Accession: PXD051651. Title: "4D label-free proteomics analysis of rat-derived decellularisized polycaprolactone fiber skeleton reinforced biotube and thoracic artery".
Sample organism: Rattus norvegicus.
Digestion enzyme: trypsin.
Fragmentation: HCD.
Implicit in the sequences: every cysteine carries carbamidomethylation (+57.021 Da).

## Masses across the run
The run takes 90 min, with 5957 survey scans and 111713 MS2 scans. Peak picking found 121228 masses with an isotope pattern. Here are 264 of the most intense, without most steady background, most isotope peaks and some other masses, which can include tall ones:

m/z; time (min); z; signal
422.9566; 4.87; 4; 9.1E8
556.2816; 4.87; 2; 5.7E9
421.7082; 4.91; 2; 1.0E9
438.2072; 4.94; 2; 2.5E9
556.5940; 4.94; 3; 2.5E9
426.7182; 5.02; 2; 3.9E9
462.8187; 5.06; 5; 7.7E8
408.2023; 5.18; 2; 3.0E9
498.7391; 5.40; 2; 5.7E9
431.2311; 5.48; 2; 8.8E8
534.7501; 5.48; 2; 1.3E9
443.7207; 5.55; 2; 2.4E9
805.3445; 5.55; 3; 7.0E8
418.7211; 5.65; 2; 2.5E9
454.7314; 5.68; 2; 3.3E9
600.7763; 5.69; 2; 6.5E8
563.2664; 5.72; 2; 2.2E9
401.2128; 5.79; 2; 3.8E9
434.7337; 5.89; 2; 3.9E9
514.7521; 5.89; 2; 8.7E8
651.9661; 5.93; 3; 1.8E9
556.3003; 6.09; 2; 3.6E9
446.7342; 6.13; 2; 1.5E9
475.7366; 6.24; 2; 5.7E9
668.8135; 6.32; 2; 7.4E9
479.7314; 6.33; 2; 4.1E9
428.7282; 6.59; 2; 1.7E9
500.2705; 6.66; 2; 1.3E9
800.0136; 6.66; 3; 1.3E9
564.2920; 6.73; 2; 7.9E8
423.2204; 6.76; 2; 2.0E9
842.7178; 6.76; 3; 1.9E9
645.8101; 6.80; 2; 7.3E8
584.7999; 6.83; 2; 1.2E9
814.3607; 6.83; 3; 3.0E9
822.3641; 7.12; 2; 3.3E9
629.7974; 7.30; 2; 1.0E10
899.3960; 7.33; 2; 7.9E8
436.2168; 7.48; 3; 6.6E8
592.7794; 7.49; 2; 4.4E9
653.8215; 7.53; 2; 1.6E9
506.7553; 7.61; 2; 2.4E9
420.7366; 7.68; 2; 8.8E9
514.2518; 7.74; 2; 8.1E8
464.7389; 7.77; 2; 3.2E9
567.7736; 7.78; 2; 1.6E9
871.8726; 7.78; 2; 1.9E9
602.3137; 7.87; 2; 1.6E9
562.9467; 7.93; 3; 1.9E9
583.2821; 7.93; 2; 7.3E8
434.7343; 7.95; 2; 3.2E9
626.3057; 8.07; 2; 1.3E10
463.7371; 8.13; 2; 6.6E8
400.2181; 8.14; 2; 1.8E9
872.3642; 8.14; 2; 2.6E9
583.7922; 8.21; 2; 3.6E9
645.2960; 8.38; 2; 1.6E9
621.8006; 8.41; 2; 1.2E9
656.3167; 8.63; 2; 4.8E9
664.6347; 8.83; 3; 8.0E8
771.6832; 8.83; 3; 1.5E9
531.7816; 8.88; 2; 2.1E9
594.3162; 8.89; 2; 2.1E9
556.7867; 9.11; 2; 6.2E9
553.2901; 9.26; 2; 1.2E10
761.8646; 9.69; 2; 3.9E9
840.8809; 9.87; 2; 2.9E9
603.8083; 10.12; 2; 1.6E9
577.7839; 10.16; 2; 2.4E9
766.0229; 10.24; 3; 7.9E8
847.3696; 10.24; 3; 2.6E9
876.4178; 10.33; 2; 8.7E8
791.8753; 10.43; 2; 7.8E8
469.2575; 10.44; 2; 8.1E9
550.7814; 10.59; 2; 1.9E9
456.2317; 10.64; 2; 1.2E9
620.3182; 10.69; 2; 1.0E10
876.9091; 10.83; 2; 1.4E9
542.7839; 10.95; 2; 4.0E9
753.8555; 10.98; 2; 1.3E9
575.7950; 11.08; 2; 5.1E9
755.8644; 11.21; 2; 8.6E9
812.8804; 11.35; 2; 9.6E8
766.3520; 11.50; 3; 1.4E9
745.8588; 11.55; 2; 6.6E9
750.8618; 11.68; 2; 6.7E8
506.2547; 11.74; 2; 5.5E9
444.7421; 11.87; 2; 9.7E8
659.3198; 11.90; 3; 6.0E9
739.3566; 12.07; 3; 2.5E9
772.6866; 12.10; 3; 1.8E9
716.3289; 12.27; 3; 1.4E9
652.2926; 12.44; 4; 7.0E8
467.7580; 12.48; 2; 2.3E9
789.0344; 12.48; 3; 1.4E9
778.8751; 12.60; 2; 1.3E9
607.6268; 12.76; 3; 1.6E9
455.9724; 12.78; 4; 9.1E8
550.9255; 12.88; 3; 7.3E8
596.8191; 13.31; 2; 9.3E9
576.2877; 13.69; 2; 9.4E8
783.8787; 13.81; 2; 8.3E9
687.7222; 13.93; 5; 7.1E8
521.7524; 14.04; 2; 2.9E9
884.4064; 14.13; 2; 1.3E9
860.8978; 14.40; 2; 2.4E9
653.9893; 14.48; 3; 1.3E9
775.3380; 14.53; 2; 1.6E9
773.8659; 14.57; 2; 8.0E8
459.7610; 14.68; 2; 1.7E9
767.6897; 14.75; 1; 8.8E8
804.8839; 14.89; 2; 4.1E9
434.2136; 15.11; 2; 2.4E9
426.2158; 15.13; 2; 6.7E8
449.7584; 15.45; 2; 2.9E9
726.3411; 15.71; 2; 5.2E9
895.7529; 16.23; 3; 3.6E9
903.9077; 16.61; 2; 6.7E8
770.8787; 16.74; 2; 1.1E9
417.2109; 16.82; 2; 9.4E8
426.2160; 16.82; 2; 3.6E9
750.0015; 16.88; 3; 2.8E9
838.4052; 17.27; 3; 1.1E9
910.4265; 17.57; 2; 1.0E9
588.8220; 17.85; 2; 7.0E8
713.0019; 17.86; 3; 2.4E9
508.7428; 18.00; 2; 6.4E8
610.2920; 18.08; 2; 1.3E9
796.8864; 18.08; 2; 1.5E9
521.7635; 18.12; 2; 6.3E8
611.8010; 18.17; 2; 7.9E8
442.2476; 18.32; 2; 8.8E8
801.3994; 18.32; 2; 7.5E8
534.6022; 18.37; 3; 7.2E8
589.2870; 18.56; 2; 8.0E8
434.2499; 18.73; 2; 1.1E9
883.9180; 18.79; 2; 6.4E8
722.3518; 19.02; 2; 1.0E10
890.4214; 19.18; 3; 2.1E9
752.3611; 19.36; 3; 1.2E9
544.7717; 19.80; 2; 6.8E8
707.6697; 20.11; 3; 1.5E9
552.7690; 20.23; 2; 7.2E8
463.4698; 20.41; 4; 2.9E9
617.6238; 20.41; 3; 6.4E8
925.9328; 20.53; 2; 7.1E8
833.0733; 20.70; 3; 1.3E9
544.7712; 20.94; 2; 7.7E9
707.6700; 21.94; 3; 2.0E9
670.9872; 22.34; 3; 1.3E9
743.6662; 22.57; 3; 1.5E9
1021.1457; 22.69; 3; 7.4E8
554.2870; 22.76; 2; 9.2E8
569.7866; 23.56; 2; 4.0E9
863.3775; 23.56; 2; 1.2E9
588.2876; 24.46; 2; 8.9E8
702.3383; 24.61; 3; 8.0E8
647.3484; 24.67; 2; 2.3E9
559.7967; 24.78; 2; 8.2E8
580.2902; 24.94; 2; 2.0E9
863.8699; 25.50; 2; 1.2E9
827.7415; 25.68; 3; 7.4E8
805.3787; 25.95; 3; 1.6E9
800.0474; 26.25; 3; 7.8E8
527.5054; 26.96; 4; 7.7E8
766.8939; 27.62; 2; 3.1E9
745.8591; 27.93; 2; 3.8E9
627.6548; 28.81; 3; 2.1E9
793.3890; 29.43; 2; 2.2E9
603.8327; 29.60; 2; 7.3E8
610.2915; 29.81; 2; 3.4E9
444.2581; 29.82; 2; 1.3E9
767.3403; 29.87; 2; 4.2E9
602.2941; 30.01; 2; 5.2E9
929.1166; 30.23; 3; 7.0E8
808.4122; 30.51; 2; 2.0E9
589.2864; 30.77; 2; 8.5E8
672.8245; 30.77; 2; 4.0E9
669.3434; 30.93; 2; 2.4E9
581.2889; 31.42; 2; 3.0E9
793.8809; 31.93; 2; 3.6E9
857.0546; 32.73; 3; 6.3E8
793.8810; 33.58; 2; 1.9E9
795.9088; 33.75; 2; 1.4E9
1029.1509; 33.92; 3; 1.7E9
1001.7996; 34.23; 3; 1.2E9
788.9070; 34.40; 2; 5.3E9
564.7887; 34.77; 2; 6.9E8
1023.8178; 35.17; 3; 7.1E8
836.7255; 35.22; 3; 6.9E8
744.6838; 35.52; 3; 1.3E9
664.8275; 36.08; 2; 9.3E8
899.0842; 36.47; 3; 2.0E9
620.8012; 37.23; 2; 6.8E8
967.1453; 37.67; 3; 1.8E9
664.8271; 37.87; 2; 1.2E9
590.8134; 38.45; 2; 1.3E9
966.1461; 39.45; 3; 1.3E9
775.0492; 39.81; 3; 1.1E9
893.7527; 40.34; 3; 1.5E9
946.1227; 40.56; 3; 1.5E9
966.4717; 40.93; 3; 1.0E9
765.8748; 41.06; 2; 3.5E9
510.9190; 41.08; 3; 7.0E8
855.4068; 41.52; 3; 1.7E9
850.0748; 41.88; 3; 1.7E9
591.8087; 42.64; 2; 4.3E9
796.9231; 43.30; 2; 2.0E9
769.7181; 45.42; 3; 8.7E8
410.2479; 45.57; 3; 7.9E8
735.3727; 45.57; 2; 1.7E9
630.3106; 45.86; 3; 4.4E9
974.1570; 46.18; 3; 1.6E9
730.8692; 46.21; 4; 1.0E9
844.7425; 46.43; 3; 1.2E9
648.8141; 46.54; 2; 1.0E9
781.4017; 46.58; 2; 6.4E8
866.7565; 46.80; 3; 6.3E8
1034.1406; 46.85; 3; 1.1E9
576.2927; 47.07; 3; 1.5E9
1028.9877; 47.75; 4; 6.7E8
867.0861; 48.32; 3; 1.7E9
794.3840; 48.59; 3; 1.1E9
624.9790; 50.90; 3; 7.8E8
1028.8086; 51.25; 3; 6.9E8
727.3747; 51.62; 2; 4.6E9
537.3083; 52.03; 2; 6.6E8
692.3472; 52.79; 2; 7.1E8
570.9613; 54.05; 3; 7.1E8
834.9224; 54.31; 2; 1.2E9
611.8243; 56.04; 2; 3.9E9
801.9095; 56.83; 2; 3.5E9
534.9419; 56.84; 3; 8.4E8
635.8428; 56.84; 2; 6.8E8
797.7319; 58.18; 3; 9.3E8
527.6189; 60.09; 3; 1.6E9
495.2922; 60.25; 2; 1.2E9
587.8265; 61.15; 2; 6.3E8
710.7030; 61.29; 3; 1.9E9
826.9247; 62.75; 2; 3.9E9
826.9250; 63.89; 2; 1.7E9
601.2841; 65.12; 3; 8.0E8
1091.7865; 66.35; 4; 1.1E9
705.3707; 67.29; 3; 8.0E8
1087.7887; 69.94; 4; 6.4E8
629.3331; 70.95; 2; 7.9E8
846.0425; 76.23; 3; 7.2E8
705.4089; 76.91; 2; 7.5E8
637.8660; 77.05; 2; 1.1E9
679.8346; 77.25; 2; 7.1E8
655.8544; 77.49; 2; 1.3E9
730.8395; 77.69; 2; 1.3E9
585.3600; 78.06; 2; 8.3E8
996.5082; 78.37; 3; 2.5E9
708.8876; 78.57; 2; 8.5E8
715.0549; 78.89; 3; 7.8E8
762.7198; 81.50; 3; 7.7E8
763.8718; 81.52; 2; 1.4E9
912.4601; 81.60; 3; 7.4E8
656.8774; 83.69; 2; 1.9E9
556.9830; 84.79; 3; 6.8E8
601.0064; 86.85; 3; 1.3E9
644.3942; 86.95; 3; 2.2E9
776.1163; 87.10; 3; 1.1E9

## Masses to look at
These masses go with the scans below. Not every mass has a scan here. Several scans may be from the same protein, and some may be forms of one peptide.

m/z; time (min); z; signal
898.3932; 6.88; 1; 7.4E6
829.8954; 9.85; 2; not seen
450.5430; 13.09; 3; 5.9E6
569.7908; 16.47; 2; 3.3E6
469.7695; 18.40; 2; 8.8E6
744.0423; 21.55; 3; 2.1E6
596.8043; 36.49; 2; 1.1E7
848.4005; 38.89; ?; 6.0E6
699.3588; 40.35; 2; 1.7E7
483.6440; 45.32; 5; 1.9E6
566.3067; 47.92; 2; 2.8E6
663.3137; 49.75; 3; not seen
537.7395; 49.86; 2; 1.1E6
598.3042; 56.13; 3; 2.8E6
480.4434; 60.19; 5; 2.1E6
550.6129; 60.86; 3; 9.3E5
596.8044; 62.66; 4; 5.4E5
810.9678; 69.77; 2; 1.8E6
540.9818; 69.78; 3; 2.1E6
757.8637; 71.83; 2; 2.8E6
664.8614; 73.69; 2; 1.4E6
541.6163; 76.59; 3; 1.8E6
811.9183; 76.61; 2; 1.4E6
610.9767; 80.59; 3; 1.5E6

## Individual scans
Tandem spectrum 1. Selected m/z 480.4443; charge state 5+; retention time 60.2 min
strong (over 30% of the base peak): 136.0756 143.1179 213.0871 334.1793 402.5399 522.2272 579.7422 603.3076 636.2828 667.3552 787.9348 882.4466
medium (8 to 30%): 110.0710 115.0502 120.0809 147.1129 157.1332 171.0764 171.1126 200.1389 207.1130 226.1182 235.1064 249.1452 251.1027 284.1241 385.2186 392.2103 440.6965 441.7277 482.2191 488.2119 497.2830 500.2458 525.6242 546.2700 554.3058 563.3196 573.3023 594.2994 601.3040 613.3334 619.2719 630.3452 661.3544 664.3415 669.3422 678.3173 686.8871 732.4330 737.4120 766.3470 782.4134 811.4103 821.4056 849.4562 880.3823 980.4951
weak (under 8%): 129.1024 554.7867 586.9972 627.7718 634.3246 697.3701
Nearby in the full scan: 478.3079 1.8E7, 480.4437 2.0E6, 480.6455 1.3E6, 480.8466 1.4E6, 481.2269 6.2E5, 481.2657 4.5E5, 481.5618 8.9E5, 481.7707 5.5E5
Suggested sequence: GGAEVHIFAPDVPQMHVIDHTK
Reliability: 99%
Source protein: ES1 protein homolog, mitochondrial (P56571)
Assigned peaks: {"110.07": "imm H", "115.05": "b2", "120.08": "imm F", "129.10": "y1-H2O", "147.11": "y1", "284.12": "internal-APD", "385.22": "y3", "402.54": "y10^3", "441.73": "b9^2", "500.25": "y4", "546.27": "y9-NH3^2", "554.79": "y9^2", "594.30": "y10-H2O^2", "603.31": "y10^2", "613.33": "y5", "664.34": "b7", "811.41": "b8", "849.46": "y7", "882.45": "b9", "980.50": "y8"}

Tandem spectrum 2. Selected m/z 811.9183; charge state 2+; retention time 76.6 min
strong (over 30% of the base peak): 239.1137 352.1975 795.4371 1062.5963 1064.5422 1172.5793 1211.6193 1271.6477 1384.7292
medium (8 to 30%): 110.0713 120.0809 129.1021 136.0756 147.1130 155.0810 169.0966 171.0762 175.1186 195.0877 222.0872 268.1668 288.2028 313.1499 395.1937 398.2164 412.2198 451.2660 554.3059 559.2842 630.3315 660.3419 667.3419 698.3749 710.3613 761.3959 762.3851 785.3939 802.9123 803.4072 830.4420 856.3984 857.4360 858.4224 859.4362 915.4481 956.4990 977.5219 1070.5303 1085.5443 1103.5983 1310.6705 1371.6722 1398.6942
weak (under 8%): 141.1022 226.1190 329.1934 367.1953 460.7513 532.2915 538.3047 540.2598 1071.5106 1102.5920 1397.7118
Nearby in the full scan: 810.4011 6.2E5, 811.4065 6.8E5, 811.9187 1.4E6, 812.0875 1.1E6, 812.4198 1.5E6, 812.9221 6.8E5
Suggested sequence: THLVSEVFGIAMYR
Reliability: 99%
Source protein: Polyunsaturated fatty acid 5-lipoxygenase (Alox5, P12527)
Assigned peaks: {"110.07": "imm H", "120.08": "imm F", "136.08": "imm Y", "175.12": "y1", "239.11": "b2", "352.20": "b3", "451.27": "b4", "538.30": "b5", "540.26": "y4", "667.34": "b6", "710.36": "y6", "761.40": "y13^2", "802.91": "parent-H2O^2", "803.41": "parent-NH3^2", "857.44": "y7", "956.50": "y8", "1085.54": "y9", "1172.58": "y10", "1271.65": "y11", "1384.73": "y12"}

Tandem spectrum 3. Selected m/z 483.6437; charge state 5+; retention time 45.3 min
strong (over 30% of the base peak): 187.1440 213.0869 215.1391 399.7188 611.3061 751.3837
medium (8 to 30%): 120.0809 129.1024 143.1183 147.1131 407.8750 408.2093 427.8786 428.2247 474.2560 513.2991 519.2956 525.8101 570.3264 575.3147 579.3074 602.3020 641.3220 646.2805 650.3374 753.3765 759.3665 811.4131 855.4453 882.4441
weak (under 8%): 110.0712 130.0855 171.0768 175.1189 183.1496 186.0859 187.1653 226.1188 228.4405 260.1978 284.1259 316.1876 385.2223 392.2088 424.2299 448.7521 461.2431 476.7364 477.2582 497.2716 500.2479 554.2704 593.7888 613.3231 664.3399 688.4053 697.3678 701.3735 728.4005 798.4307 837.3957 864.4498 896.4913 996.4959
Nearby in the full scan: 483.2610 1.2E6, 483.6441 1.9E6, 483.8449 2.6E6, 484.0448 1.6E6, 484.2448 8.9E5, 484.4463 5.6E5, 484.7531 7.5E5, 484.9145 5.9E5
Compared with scan 1, this peptide measures about 16.00 Da heavier. Shared peaks include scan 1's b7, b8, b9, y1, y3, y4 and y5. Moved by the same mass, divided by the ion's charge: that scan's y8 to 996.50, y10^2 to 611.31, y10^3 to 407.88.
Suggested sequence: GGAEVHIFAPDVPQM(ox)HVIDHTK
Reliability: 90%
Source protein: ES1 protein homolog, mitochondrial (P56571)
Assigned peaks: {"110.07": "imm H", "120.08": "imm F", "129.10": "y1-H2O", "130.09": "y1-NH3", "147.11": "y1", "186.09": "b3", "385.22": "y3", "407.88": "y10^3", "408.21": "y10^3+i", "500.25": "y4", "554.27": "y9-NH3^2", "579.31": "y10-CH4SO^2", "602.30": "y10-H2O^2", "611.31": "y10^2", "613.32": "y5", "664.34": "b7", "811.41": "b8", "864.45": "b9-H2O", "882.44": "b9", "996.50": "y8"}

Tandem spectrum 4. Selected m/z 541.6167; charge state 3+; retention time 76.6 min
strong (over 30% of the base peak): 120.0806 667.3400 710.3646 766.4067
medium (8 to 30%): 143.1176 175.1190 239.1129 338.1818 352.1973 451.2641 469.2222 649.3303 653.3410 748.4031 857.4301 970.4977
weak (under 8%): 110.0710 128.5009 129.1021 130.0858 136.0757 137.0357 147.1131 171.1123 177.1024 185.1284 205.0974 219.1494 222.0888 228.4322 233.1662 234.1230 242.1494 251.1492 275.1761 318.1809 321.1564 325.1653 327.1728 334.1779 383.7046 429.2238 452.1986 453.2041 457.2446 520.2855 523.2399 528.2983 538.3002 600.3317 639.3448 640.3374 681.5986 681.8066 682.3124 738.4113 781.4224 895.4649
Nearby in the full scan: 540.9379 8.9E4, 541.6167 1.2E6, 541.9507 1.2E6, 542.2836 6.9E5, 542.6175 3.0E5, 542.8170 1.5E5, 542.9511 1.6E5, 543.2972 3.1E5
The same neutral mass as scan 2, at another charge and at about the same time. Recurring here: scan 2's b2, b3, b4, b5, b6, y1, y6 and y7.
Suggested sequence: THLVSEVFGIAMYR
Reliability: 99%
Source protein: Polyunsaturated fatty acid 5-lipoxygenase (Alox5, P12527)
Assigned peaks: {"110.07": "imm H", "120.08": "imm F", "136.08": "imm Y", "143.12": "internal-GI-CO", "171.11": "internal-GI", "175.12": "y1", "177.10": "internal-FG-CO", "185.13": "internal-IA", "205.10": "internal-FG", "239.11": "b2", "242.15": "internal-GIA", "251.15": "internal-HL", "318.18": "internal-FGI", "321.16": "y2-NH3", "325.17": "b6-H2O^2", "327.17": "y5^2", "334.18": "b6^2", "338.18": "y2", "352.20": "b3", "383.70": "b7^2", "429.22": "y7^2", "451.26": "b4", "452.20": "y3-NH3", "457.24": "b8^2", "469.22": "y3", "520.29": "b5-H2O", "523.24": "y4-NH3", "538.30": "b5", "639.34": "a6", "649.33": "b6-H2O", "653.34": "y5", "667.34": "b6", "710.36": "y6", "738.41": "a7", "748.40": "b7-H2O", "766.41": "b7", "857.43": "y7", "895.46": "b8-H2O", "970.50": "b9"}

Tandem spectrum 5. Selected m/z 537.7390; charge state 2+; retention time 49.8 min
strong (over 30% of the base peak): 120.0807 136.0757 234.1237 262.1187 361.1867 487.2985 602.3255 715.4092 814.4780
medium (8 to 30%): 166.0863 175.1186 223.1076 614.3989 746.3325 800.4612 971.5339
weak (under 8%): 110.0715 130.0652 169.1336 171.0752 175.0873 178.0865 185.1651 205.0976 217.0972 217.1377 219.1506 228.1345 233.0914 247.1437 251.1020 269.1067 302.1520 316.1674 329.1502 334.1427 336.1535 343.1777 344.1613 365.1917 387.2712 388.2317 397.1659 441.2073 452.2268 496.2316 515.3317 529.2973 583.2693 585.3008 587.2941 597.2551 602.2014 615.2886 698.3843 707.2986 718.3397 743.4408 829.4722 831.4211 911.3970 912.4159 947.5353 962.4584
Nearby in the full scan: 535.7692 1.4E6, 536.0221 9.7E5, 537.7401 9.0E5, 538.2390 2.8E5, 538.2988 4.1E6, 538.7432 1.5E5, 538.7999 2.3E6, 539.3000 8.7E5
Suggested sequence: YSVQHMYF
Reliability: 75%
Source protein: Lysosome-associated membrane glycoprotein 1 (Lamp1, P14562), if the peptide is right
Assigned peaks: {"110.07": "imm H", "120.08": "imm F", "136.08": "imm Y", "166.09": "y1", "223.11": "a2", "233.09": "b2-H2O", "251.10": "b2", "329.15": "y2", "365.19": "internal-VQH", "397.17": "internal-QHM", "452.23": "internal-SVQH", "496.23": "internal-VQHM", "587.29": "a5", "597.26": "y4", "615.29": "b5", "746.33": "b6", "911.40": "y7"}

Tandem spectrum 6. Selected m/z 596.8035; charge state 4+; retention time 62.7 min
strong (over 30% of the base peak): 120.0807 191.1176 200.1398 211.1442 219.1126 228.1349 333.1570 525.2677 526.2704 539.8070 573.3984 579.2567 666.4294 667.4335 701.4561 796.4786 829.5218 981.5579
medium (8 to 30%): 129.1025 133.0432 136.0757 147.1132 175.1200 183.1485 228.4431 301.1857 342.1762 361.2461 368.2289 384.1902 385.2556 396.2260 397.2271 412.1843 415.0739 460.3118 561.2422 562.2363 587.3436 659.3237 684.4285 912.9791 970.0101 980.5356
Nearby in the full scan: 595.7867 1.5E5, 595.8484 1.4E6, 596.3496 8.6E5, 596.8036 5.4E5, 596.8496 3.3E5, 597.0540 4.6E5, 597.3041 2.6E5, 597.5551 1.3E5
Suggested sequence: AFNINPSDKYSGTCGAQLVTLK
Reliability: 90%
Source protein: Lysosome-associated membrane glycoprotein 1 (Lamp1, P14562)
Assigned peaks: {"120.08": "imm F", "129.10": "y1-H2O", "133.04": "imm C(cam)", "136.08": "imm Y", "147.11": "y1", "191.12": "a2", "219.11": "b2", "333.16": "b3", "342.18": "internal-NIN", "361.25": "y3", "460.31": "y4", "573.40": "y5", "684.43": "y6-NH3", "701.46": "y6", "829.52": "y8"}

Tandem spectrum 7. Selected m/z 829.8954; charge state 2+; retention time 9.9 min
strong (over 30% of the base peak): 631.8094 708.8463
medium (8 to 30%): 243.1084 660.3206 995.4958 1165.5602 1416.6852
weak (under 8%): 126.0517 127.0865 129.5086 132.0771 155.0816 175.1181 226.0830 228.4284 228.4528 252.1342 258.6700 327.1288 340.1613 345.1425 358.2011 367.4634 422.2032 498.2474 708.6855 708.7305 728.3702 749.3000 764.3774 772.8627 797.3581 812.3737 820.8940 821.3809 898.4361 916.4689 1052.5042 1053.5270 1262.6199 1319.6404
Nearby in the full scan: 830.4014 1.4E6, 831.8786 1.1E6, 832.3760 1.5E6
Suggested sequence: NQPGPP(ox)GPP(ox)GP(ox)P(ox)GAAGAR
Reliability: 75%
Source protein: Collagen alpha-1(XII) chain (Col12a1, P70560), if the peptide is right
Assigned peaks: {"127.09": "internal-PG-CO", "155.08": "internal-PG", "175.12": "y1", "226.08": "b2-NH3", "243.11": "b2", "252.13": "internal-PGP", "340.16": "b3", "422.20": "internal-PGPP(ox)G", "498.25": "y11^2", "631.81": "y14^2", "660.32": "y15^2", "708.85": "y16^2", "728.37": "y8", "820.89": "parent-H2O^2", "821.38": "parent-NH3^2", "898.44": "y10", "995.50": "y11", "1052.50": "y12", "1165.56": "y13", "1262.62": "y14", "1319.64": "y15", "1416.69": "y16"}

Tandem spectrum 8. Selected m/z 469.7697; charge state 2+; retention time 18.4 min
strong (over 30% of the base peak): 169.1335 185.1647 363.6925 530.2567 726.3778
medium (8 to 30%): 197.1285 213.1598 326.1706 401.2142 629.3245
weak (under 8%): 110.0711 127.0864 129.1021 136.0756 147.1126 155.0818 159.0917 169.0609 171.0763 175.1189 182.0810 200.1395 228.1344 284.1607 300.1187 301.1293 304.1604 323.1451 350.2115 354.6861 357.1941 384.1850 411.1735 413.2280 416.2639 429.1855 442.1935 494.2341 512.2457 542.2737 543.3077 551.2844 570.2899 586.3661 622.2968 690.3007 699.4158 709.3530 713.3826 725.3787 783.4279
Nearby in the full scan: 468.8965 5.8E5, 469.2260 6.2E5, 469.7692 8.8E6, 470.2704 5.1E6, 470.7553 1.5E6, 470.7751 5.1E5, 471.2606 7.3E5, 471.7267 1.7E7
Suggested sequence: IVPVEPER
Reliability: 99%
Source protein: Collagen alpha-1(XII) chain (Col12a1, P70560)
Assigned peaks: {"169.13": "internal-VP-CO", "175.12": "y1", "185.16": "a2", "197.13": "internal-VP", "213.16": "b2", "304.16": "y2", "326.17": "internal-PVE", "354.69": "y6-H2O^2", "363.69": "y6^2", "384.19": "y3-NH3", "401.21": "y3", "413.23": "y7^2", "512.25": "y4-H2O", "530.26": "y4", "629.32": "y5", "709.35": "y6-NH3", "726.38": "y6"}

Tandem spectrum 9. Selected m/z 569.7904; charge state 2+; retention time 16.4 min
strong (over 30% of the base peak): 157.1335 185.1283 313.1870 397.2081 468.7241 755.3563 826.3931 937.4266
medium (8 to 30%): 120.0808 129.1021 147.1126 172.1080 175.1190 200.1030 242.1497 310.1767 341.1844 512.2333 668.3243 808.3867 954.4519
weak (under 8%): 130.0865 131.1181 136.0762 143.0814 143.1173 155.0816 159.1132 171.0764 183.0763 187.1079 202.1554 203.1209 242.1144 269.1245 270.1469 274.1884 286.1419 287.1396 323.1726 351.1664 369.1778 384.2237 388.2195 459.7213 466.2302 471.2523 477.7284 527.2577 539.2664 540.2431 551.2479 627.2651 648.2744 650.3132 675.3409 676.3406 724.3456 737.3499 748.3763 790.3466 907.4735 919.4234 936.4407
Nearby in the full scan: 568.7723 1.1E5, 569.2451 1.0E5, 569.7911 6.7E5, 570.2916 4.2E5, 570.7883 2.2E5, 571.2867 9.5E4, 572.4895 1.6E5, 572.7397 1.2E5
Suggested sequence: ALQASVGN(deam)SYK
Reliability: 99%
Source protein: Lysosome-associated membrane glycoprotein 1 (Lamp1, P14562)
Assigned peaks: {"129.10": "y1-H2O", "130.09": "y1-NH3", "136.08": "imm Y", "147.11": "y1", "157.13": "a2", "159.11": "internal-SV-CO", "172.11": "internal-QA-CO", "185.13": "b2", "187.11": "internal-SV", "200.10": "internal-QA", "242.15": "internal-LQ", "310.18": "y2", "313.19": "b3", "369.18": "y7-H2O^2", "384.22": "b4", "397.21": "y3", "468.72": "y9-H2O^2", "471.25": "b5", "477.73": "y9^2", "512.23": "y4", "551.25": "y5-H2O", "650.31": "y6-H2O", "668.32": "y6", "737.35": "y7-H2O", "755.36": "y7", "808.39": "y8-H2O", "826.39": "y8", "936.44": "y9-H2O", "937.43": "y9-NH3", "954.45": "y9"}

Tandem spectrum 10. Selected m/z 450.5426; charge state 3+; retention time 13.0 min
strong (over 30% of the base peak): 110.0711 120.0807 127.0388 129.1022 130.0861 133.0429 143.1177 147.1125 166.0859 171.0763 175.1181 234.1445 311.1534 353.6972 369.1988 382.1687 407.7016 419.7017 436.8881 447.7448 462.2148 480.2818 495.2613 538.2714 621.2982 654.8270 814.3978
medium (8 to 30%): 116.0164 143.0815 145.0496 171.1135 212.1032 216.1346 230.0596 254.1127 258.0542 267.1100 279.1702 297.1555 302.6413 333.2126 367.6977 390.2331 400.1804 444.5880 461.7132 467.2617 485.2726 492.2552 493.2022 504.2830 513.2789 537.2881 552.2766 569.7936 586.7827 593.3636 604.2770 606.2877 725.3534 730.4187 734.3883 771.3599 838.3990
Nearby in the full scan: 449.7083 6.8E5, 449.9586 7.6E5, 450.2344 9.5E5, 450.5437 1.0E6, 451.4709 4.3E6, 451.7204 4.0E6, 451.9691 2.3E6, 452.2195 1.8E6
Suggested sequence: CNSEEHIFVSK
Reliability: 99%
Source protein: Lysosome-associated membrane glycoprotein 1 (Lamp1, P14562)
Assigned peaks: {"110.07": "imm H", "120.08": "imm F", "129.10": "y1-H2O", "130.09": "y1-NH3", "133.04": "a1", "147.11": "y1", "216.13": "y2-H2O", "234.14": "y2", "258.05": "b2-NH3", "333.21": "y3", "480.28": "y4", "538.27": "y9^2", "586.78": "y10-NH3^2", "593.36": "y5", "730.42": "y6"}

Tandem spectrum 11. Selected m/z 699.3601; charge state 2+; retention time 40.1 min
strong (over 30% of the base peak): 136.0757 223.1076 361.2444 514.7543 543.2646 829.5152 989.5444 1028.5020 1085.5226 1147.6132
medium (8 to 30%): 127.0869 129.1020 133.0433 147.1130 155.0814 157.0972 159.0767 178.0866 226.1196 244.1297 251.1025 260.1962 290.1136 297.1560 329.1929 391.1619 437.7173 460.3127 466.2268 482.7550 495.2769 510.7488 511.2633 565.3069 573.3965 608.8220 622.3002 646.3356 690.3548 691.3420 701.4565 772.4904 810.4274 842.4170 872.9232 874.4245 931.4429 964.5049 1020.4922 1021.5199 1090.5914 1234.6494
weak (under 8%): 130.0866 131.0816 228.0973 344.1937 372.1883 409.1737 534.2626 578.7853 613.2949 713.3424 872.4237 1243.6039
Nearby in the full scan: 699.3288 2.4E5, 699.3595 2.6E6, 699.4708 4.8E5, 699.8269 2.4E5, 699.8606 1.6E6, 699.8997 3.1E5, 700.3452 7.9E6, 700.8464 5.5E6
Against scan 6, the neutral mass is about 986.48 Da lighter. Shared peaks include scan 6's y1, y3, y4, y5, y6 and y8.
Suggested sequence: YSGTCGAQLVTLK
Reliability: 99%
Source protein: Lysosome-associated membrane glycoprotein 1 (Lamp1, P14562)
Assigned peaks: {"129.10": "y1-H2O", "130.09": "y1-NH3", "131.08": "internal-GT-CO", "133.04": "imm C(cam)", "136.08": "imm Y", "147.11": "y1", "159.08": "internal-GT", "223.11": "a2", "251.10": "b2", "260.20": "y2", "290.11": "b3-H2O", "361.24": "y3", "391.16": "b4-H2O", "409.17": "b4", "460.31": "y4", "495.28": "y9^2", "565.31": "y11-H2O^2", "573.40": "y5", "608.82": "y12-H2O^2", "690.35": "parent-H2O^2", "701.46": "y6", "772.49": "y7", "829.52": "y8", "989.54": "y9", "1090.59": "y10", "1147.61": "y11", "1234.65": "y12"}
Apparently also in the isolation window: GVSAGPGPMGLM(ox)GPR (2+, m/z 700.34): b2 157.10, b3 244.13, y3 329.19, b5 372.19, y6 646.34, y8 874.42, y9 931.44, y10 1028.50, y11 1085.52

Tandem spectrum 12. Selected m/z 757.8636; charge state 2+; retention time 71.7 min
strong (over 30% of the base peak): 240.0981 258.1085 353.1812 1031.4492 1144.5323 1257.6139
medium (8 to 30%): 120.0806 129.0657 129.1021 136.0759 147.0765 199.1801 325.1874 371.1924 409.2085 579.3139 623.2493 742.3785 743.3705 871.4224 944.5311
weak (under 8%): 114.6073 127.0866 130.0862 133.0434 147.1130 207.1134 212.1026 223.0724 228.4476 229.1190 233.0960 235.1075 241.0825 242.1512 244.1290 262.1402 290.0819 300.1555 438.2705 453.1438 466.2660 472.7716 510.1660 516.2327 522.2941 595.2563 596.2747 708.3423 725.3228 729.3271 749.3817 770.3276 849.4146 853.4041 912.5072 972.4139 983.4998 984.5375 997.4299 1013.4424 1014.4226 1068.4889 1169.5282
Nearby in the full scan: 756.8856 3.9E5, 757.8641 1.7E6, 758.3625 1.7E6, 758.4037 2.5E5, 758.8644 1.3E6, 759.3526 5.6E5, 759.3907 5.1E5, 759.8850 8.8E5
Suggested sequence: EQLICEYGLFDK
Reliability: 99%
Source protein: a variant or close relative of Polyunsaturated fatty acid 5-lipoxygenase (Alox5, P12527)
Assigned peaks: {"120.08": "imm F", "129.10": "y1-H2O", "130.09": "y1-NH3", "133.04": "imm C(cam)", "136.08": "imm Y", "147.11": "y1", "240.10": "b2-H2O", "241.08": "b2-NH3", "242.15": "internal-QL", "244.13": "y2-H2O", "258.11": "b2", "262.14": "y2", "290.08": "internal-CE", "353.18": "b3-H2O", "371.19": "b3", "409.21": "y3", "453.14": "internal-CEY", "466.27": "b4-H2O", "510.17": "internal-CEYG", "516.23": "y8^2", "522.29": "y4", "579.31": "y5", "742.38": "y6", "853.40": "y7-H2O", "871.42": "y7", "1013.44": "y8-H2O", "1014.42": "y8-NH3", "1031.45": "y8", "1144.53": "y9", "1257.61": "y10"}

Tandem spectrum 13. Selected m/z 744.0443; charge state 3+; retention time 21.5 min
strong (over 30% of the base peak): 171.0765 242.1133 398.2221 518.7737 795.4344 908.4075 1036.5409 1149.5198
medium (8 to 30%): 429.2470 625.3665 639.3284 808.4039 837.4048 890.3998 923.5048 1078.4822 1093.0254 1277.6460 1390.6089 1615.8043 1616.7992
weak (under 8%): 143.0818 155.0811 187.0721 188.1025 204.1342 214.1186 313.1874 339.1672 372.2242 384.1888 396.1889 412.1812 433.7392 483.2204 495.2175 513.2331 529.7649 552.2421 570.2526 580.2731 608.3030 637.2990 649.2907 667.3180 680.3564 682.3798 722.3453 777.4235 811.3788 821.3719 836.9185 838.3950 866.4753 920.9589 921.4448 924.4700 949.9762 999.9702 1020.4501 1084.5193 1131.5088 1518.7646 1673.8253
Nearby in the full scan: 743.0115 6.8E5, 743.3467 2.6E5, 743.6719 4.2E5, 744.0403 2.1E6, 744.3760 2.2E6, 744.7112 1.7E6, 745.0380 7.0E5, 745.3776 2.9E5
Suggested sequence: none found

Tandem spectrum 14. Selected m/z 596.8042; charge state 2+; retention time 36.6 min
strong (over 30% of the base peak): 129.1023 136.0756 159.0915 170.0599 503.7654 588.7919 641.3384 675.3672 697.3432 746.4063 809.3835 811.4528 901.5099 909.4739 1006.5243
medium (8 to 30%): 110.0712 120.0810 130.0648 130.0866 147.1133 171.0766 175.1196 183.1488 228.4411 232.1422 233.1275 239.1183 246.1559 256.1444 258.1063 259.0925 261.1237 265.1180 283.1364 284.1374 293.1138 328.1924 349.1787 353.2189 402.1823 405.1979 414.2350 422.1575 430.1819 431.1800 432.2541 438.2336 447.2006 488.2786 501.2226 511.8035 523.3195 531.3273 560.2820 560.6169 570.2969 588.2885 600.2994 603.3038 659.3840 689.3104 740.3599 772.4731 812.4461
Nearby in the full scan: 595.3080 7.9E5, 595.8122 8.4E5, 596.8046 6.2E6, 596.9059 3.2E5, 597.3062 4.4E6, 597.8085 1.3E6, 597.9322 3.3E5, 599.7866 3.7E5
Suggested sequence: WPYAGTAEAVK
Reliability: 98%
Source protein: ES1 protein homolog, mitochondrial (P56571)
Assigned peaks: {"129.10": "y1-H2O", "130.09": "y1-NH3", "136.08": "imm Y", "147.11": "y1", "159.09": "imm W", "256.14": "a2", "284.14": "b2", "447.20": "b3", "503.77": "y10^2", "588.29": "parent-NH3^2", "675.37": "y7", "746.41": "y8", "909.47": "y9", "1006.52": "y10"}

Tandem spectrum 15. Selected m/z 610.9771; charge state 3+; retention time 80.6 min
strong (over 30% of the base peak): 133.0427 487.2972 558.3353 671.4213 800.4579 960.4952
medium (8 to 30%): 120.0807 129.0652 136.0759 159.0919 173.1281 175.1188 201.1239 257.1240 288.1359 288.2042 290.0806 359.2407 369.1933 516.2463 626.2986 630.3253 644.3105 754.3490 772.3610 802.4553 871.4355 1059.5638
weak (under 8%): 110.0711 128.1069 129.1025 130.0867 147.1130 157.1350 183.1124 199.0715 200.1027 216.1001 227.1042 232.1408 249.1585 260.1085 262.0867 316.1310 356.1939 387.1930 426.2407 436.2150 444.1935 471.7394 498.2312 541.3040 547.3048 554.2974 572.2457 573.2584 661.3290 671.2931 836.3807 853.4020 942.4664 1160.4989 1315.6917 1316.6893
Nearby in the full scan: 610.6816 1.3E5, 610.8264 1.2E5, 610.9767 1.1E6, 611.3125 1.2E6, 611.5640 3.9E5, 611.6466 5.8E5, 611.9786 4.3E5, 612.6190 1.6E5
Suggested sequence: VTWEGAQVCELAQALR
Reliability: 99%
Source protein: Proto-oncogene vav (Vav1, P54100)
Assigned peaks: {"129.07": "internal-GA", "133.04": "imm C(cam)", "159.09": "imm W", "173.13": "a2", "175.12": "y1", "183.11": "b2-H2O", "200.10": "internal-AQ", "201.12": "b2", "257.12": "internal-GAQ", "260.11": "internal-VC", "262.09": "internal-CE-CO", "288.14": "internal-TW", "288.20": "y2", "290.08": "internal-CE", "316.13": "internal-WE", "356.19": "internal-GAQV", "359.24": "y3", "369.19": "b3-H2O", "471.74": "y8-H2O^2", "487.30": "y4", "498.23": "b4-H2O", "516.25": "b4", "541.30": "y5-NH3", "558.34": "y5", "573.26": "b5", "626.30": "b6-H2O", "644.31": "b6", "671.42": "y6", "754.35": "b7-H2O", "772.36": "b7", "800.46": "y7", "871.44": "b8", "942.47": "y8-H2O", "960.50": "y8", "1059.56": "y9", "1160.50": "b10", "1315.69": "y12", "1316.69": "y12+i"}

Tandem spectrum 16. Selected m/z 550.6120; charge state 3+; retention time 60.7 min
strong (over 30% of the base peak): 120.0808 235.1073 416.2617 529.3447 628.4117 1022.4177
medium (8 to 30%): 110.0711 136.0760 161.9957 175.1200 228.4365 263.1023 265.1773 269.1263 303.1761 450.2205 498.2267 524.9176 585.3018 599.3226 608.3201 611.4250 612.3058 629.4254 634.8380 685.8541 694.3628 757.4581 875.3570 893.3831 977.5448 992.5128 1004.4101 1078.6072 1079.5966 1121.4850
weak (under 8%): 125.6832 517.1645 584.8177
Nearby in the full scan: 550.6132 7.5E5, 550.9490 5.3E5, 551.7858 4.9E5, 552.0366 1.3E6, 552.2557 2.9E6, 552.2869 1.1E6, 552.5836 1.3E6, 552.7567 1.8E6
Suggested sequence: DFTAHTGYEVLLQR
Reliability: 99%
Source protein: Proline-serine-threonine phosphatase-interacting protein 1 (Pstpip1, B0BNK4)
Assigned peaks: {"110.07": "imm H", "120.08": "imm F", "136.08": "imm Y", "175.12": "y1", "235.11": "a2", "263.10": "b2", "265.18": "y4^2", "303.18": "y2", "416.26": "y3", "529.34": "y4", "599.32": "y10-H2O^2", "608.32": "y10^2", "628.41": "y5", "634.84": "y11-H2O^2", "685.85": "y12-NH3^2", "694.36": "y12^2", "757.46": "y6", "875.36": "b8-H2O", "893.38": "b8", "977.54": "y8", "1004.41": "b9-H2O", "1022.42": "b9", "1078.61": "y9", "1121.49": "b10"}

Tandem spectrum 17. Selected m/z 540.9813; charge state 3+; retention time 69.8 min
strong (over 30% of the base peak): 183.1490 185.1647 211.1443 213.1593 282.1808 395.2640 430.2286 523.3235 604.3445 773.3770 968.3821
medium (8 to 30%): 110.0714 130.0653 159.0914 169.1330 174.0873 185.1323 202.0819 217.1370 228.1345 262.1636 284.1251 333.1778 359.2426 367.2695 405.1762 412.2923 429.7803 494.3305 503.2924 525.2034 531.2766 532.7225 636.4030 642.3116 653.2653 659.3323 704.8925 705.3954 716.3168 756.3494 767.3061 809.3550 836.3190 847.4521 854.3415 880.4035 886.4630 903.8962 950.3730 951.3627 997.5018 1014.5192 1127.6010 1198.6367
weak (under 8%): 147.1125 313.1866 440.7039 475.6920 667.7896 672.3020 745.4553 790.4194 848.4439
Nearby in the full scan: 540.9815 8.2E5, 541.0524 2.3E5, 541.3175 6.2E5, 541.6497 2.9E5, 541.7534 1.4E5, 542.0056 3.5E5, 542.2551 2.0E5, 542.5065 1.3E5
Suggested sequence: IVPIAIQLNQTPGEK
Reliability: 99%
Source protein: Polyunsaturated fatty acid 5-lipoxygenase (Alox5, P12527)
Assigned peaks: {"147.11": "y1", "185.16": "a2", "213.16": "b2", "282.18": "internal-PIA", "284.13": "internal-PGE", "313.19": "internal-AIQ", "333.18": "y3", "395.26": "internal-PIAI", "430.23": "y4", "494.33": "b5", "523.32": "internal-PIAIQ", "531.28": "y5", "636.40": "internal-PIAIQL", "642.31": "y6-NH3", "659.33": "y6", "704.89": "y13^2", "705.40": "y13^2+i", "756.35": "y7-NH3", "773.38": "y7", "886.46": "y8", "997.50": "y9-NH3", "1014.52": "y9", "1127.60": "y10", "1198.64": "y11"}

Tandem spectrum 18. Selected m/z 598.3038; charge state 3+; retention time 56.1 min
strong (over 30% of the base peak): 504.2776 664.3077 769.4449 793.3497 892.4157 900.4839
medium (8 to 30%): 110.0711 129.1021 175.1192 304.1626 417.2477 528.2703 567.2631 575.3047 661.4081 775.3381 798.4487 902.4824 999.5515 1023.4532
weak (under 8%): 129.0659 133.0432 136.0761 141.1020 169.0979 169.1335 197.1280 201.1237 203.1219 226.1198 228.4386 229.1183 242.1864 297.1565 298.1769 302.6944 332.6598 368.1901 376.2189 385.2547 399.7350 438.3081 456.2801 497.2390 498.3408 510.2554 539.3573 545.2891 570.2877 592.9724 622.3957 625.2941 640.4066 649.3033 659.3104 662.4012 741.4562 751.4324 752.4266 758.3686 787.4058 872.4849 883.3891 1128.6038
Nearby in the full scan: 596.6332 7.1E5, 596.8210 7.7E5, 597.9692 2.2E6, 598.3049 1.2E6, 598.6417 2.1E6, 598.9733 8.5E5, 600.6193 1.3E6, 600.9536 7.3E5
Suggested sequence: KLPVTTEMVECSLER at M+1
Reliability: 99%
Source protein: Polyunsaturated fatty acid 5-lipoxygenase (Alox5, P12527)
Assigned peaks: {"133.04": "imm C(cam)", "169.13": "internal-PV-CO", "175.12": "y1", "197.13": "internal-PV", "201.12": "internal-VT", "229.12": "internal-VE", "242.19": "b2", "298.18": "internal-PVT", "304.16": "y2", "332.66": "y5^2", "376.22": "b7-H2O^2", "417.25": "y3", "438.31": "b4", "504.28": "y4", "528.27": "internal-PVTTE", "539.36": "b5", "622.40": "b6-H2O", "640.41": "b6", "659.31": "internal-PVTTEM", "664.31": "y5", "751.43": "b7-H2O", "752.43": "b7-NH3", "769.44": "b7", "775.34": "y6-H2O", "793.35": "y6", "892.42": "y7", "900.48": "b8", "999.55": "b9", "1023.45": "y8", "1128.60": "b10"}

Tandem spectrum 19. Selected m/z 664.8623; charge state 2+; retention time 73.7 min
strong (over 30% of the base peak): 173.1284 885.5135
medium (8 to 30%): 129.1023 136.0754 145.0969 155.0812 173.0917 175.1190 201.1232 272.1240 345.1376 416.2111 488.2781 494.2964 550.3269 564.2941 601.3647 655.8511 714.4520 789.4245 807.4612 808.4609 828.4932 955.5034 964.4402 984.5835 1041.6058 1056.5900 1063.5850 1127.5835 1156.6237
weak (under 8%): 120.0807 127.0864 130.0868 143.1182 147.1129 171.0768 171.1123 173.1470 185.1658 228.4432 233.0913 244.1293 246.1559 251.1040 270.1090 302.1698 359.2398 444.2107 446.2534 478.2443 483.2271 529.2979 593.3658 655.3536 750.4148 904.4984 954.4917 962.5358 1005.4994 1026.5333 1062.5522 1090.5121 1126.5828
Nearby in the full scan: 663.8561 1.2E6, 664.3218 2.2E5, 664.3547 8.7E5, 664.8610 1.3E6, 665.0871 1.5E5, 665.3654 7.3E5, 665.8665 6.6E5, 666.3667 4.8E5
Suggested sequence: ATDGVGNILELAR
Reliability: 99%
Source protein: Transmembrane protein 26 (Predicted) (Tmem26, A6JKU2)
Assigned peaks: {"145.10": "a2", "155.08": "b2-H2O", "173.09": "b2", "175.12": "y1", "246.16": "y2", "270.11": "b3-H2O", "272.12": "internal-DGV", "345.14": "b4", "359.24": "y3", "416.21": "a5", "444.21": "b5", "488.28": "y4", "601.36": "y5", "655.85": "parent-H2O^2", "714.45": "y6", "828.49": "y7", "885.51": "y8", "984.58": "y9", "1041.61": "y10", "1156.62": "y11"}
Apparently also in the isolation window: TVTAM(ox)DVVYALK (2+, m/z 663.85): y1 147.11, b2 201.12, b3 302.17, y4 494.30, y5 593.37, y7 807.46, y8 954.49, y10 1126.58

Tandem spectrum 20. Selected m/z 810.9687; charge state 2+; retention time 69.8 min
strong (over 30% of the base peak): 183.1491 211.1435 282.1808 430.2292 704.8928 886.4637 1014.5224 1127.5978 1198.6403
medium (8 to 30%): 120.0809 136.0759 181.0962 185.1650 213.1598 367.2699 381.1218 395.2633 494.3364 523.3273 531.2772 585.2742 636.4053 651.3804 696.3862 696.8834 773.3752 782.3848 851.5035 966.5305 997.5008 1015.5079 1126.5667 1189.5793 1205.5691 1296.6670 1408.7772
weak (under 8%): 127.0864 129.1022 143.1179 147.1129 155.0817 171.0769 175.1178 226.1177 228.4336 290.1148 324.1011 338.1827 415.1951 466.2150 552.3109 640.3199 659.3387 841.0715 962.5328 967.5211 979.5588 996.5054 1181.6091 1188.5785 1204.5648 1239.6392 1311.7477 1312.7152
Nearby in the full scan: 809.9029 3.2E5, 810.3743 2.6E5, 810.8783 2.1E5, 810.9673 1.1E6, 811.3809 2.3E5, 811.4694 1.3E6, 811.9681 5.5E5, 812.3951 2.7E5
Same neutral mass as scan 17, in a different charge state and at about the same time. Shared peaks include scan 17's y5, y6, y7, y8, y9, y10, y11 and y13^2.
Suggested sequence: IVPIAIQLNQTPGEK
Reliability: 99%
Source protein: Polyunsaturated fatty acid 5-lipoxygenase (Alox5, P12527)
Assigned peaks: {"127.09": "internal-PG-CO", "129.10": "y1-H2O", "147.11": "y1", "155.08": "internal-PG", "183.15": "internal-PI-CO", "185.17": "a2", "211.14": "internal-PI", "213.16": "b2", "282.18": "internal-PIA", "395.26": "internal-PIAI", "430.23": "y4", "494.34": "b5", "523.33": "internal-PIAIQ", "531.28": "y5", "636.41": "internal-PIAIQL", "659.34": "y6", "696.39": "y13-NH3^2", "696.88": "y13-NH3^2+i", "704.89": "y13^2", "773.38": "y7", "886.46": "y8", "996.51": "y9-H2O", "997.50": "y9-NH3", "1014.52": "y9", "1127.60": "y10", "1181.61": "y11-NH3", "1198.64": "y11", "1408.78": "y13"}
Apparently also in the isolation window: YCGLCDSIVTIYR (2+, m/z 810.38): y1 175.12, b2 324.10, y2 338.18, b3 381.12, y4 552.31, y5 651.38, y7 851.50, y8 966.53, y10 1239.64, y11 1296.67

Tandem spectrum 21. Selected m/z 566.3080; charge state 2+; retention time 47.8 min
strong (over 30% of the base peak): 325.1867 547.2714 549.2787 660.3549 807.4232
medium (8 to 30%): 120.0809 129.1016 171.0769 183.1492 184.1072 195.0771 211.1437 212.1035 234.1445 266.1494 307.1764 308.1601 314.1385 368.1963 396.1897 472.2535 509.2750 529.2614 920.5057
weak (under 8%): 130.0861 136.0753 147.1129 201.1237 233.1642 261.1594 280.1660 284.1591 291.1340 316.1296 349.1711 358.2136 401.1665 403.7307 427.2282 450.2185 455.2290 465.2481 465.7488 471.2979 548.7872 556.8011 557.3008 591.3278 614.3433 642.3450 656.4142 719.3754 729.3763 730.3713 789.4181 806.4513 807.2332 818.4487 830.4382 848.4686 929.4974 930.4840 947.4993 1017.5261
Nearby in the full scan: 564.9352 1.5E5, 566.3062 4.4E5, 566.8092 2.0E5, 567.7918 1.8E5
Suggested sequence: NPIFLPTDSK
Reliability: 99%
Source protein: Polyunsaturated fatty acid 5-lipoxygenase (Alox5, P12527)
Assigned peaks: {"120.08": "imm F", "129.10": "y1-H2O", "130.09": "y1-NH3", "147.11": "y1", "183.15": "internal-PI-CO", "184.11": "a2", "195.08": "b2-NH3", "211.14": "internal-PI", "212.10": "b2", "233.16": "internal-IF-CO", "234.14": "y2", "261.16": "internal-IF", "307.18": "b3-H2O", "308.16": "b3-NH3", "325.19": "b3", "349.17": "y3", "358.21": "internal-PIF", "401.17": "internal-PTDS", "450.22": "y4", "455.23": "b4-NH3", "471.30": "internal-PIFL", "472.25": "b4", "529.26": "y5-H2O", "547.27": "y5", "557.30": "parent-H2O^2", "642.35": "y6-H2O", "660.35": "y6", "789.42": "y7-H2O", "807.42": "y7", "920.51": "y8"}

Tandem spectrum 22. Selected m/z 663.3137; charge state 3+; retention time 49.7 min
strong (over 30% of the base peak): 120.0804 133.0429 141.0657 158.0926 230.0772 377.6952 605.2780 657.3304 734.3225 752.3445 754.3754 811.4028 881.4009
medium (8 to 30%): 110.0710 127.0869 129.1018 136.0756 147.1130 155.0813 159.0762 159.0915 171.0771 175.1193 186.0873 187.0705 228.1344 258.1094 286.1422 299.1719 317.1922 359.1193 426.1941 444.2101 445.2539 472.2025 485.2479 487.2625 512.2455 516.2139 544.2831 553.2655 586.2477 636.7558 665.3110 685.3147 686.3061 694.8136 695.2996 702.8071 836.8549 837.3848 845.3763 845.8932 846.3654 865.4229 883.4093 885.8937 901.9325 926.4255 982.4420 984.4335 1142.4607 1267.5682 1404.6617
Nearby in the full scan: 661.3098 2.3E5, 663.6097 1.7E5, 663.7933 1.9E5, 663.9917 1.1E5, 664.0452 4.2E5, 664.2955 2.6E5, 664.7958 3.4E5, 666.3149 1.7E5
Suggested sequence: NALWVHCNQLSMQCVK
Reliability: 99%
Source protein: Proline-serine-threonine phosphatase-interacting protein 1 (Pstpip1, B0BNK4)
Assigned peaks: {"110.07": "imm H", "129.10": "y1-H2O", "133.04": "imm C(cam)", "147.11": "y1", "158.09": "a2", "159.09": "imm W", "186.09": "b2", "299.17": "b3", "485.25": "b4", "665.31": "y5", "702.81": "y11^2", "734.32": "y6-H2O", "752.34": "y6", "845.38": "y13^2", "865.42": "y7", "881.40": "b7", "901.93": "y14^2", "1267.57": "y10"}

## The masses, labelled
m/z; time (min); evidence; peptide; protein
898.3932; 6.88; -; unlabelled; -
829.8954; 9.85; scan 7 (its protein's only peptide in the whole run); NQPGPP(ox)GPP(ox)GP(ox)P(ox)GAAGAR (uncertain); Col12a1, if the peptide is right (rests on one peptide)
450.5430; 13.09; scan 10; CNSEEHIFVSK; Lamp1
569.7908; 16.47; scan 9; ALQASVGN(deam)SYK; Lamp1
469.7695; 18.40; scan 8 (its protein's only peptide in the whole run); IVPVEPER; Col12a1 (rests on one peptide)
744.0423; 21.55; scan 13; unlabelled; -
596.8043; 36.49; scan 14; WPYAGTAEAVK; ES1 protein homolog, mitochondrial (P56571)
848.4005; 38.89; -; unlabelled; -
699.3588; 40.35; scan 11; YSGTCGAQLVTLK; Lamp1
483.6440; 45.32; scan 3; GGAEVHIFAPDVPQM(ox)HVIDHTK; ES1 protein homolog, mitochondrial (P56571)
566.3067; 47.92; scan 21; NPIFLPTDSK; Alox5
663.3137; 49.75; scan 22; NALWVHCNQLSMQCVK; Pstpip1
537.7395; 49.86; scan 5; YSVQHMYF (uncertain); Lamp1, if the peptide is right
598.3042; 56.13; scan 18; KLPVTTEMVECSLER at M+1; Alox5
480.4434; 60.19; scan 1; GGAEVHIFAPDVPQMHVIDHTK; ES1 protein homolog, mitochondrial (P56571)
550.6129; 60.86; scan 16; DFTAHTGYEVLLQR; Pstpip1
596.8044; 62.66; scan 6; AFNINPSDKYSGTCGAQLVTLK; Lamp1
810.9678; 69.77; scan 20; IVPIAIQLNQTPGEK; Alox5
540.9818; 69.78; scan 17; IVPIAIQLNQTPGEK; Alox5
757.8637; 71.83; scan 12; EQLICEYGLFDK; a variant or close relative of Alox5
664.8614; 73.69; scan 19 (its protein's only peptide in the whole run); ATDGVGNILELAR; Tmem26 (rests on one peptide)
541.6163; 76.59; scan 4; THLVSEVFGIAMYR; Alox5
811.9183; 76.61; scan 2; THLVSEVFGIAMYR; Alox5
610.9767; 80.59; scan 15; VTWEGAQVCELAQALR; Vav1

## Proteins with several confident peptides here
- Scans 1, 3 and 14: 2 peptides of ES1 protein homolog, mitochondrial (P56571). These scans cover residues 71-92 and 202-212 of its 266 residues.
- Scans 2, 4, 12, 17, 18, 20 and 21: 5 peptides of Polyunsaturated fatty acid 5-lipoxygenase (Alox5, P12527) or of its close relatives.
- Scans 6, 9, 10 and 11: 4 peptides of Lysosome-associated membrane glycoprotein 1 (Lamp1, P14562). These scans cover residues 247-268 and 317-338 of its 407 residues. Scan 5 may belong here too.
- Scans 16 and 22: 2 peptides of Proline-serine-threonine phosphatase-interacting protein 1 (Pstpip1, B0BNK4). These scans cover residues 15-28 and 229-244 of its 416 residues.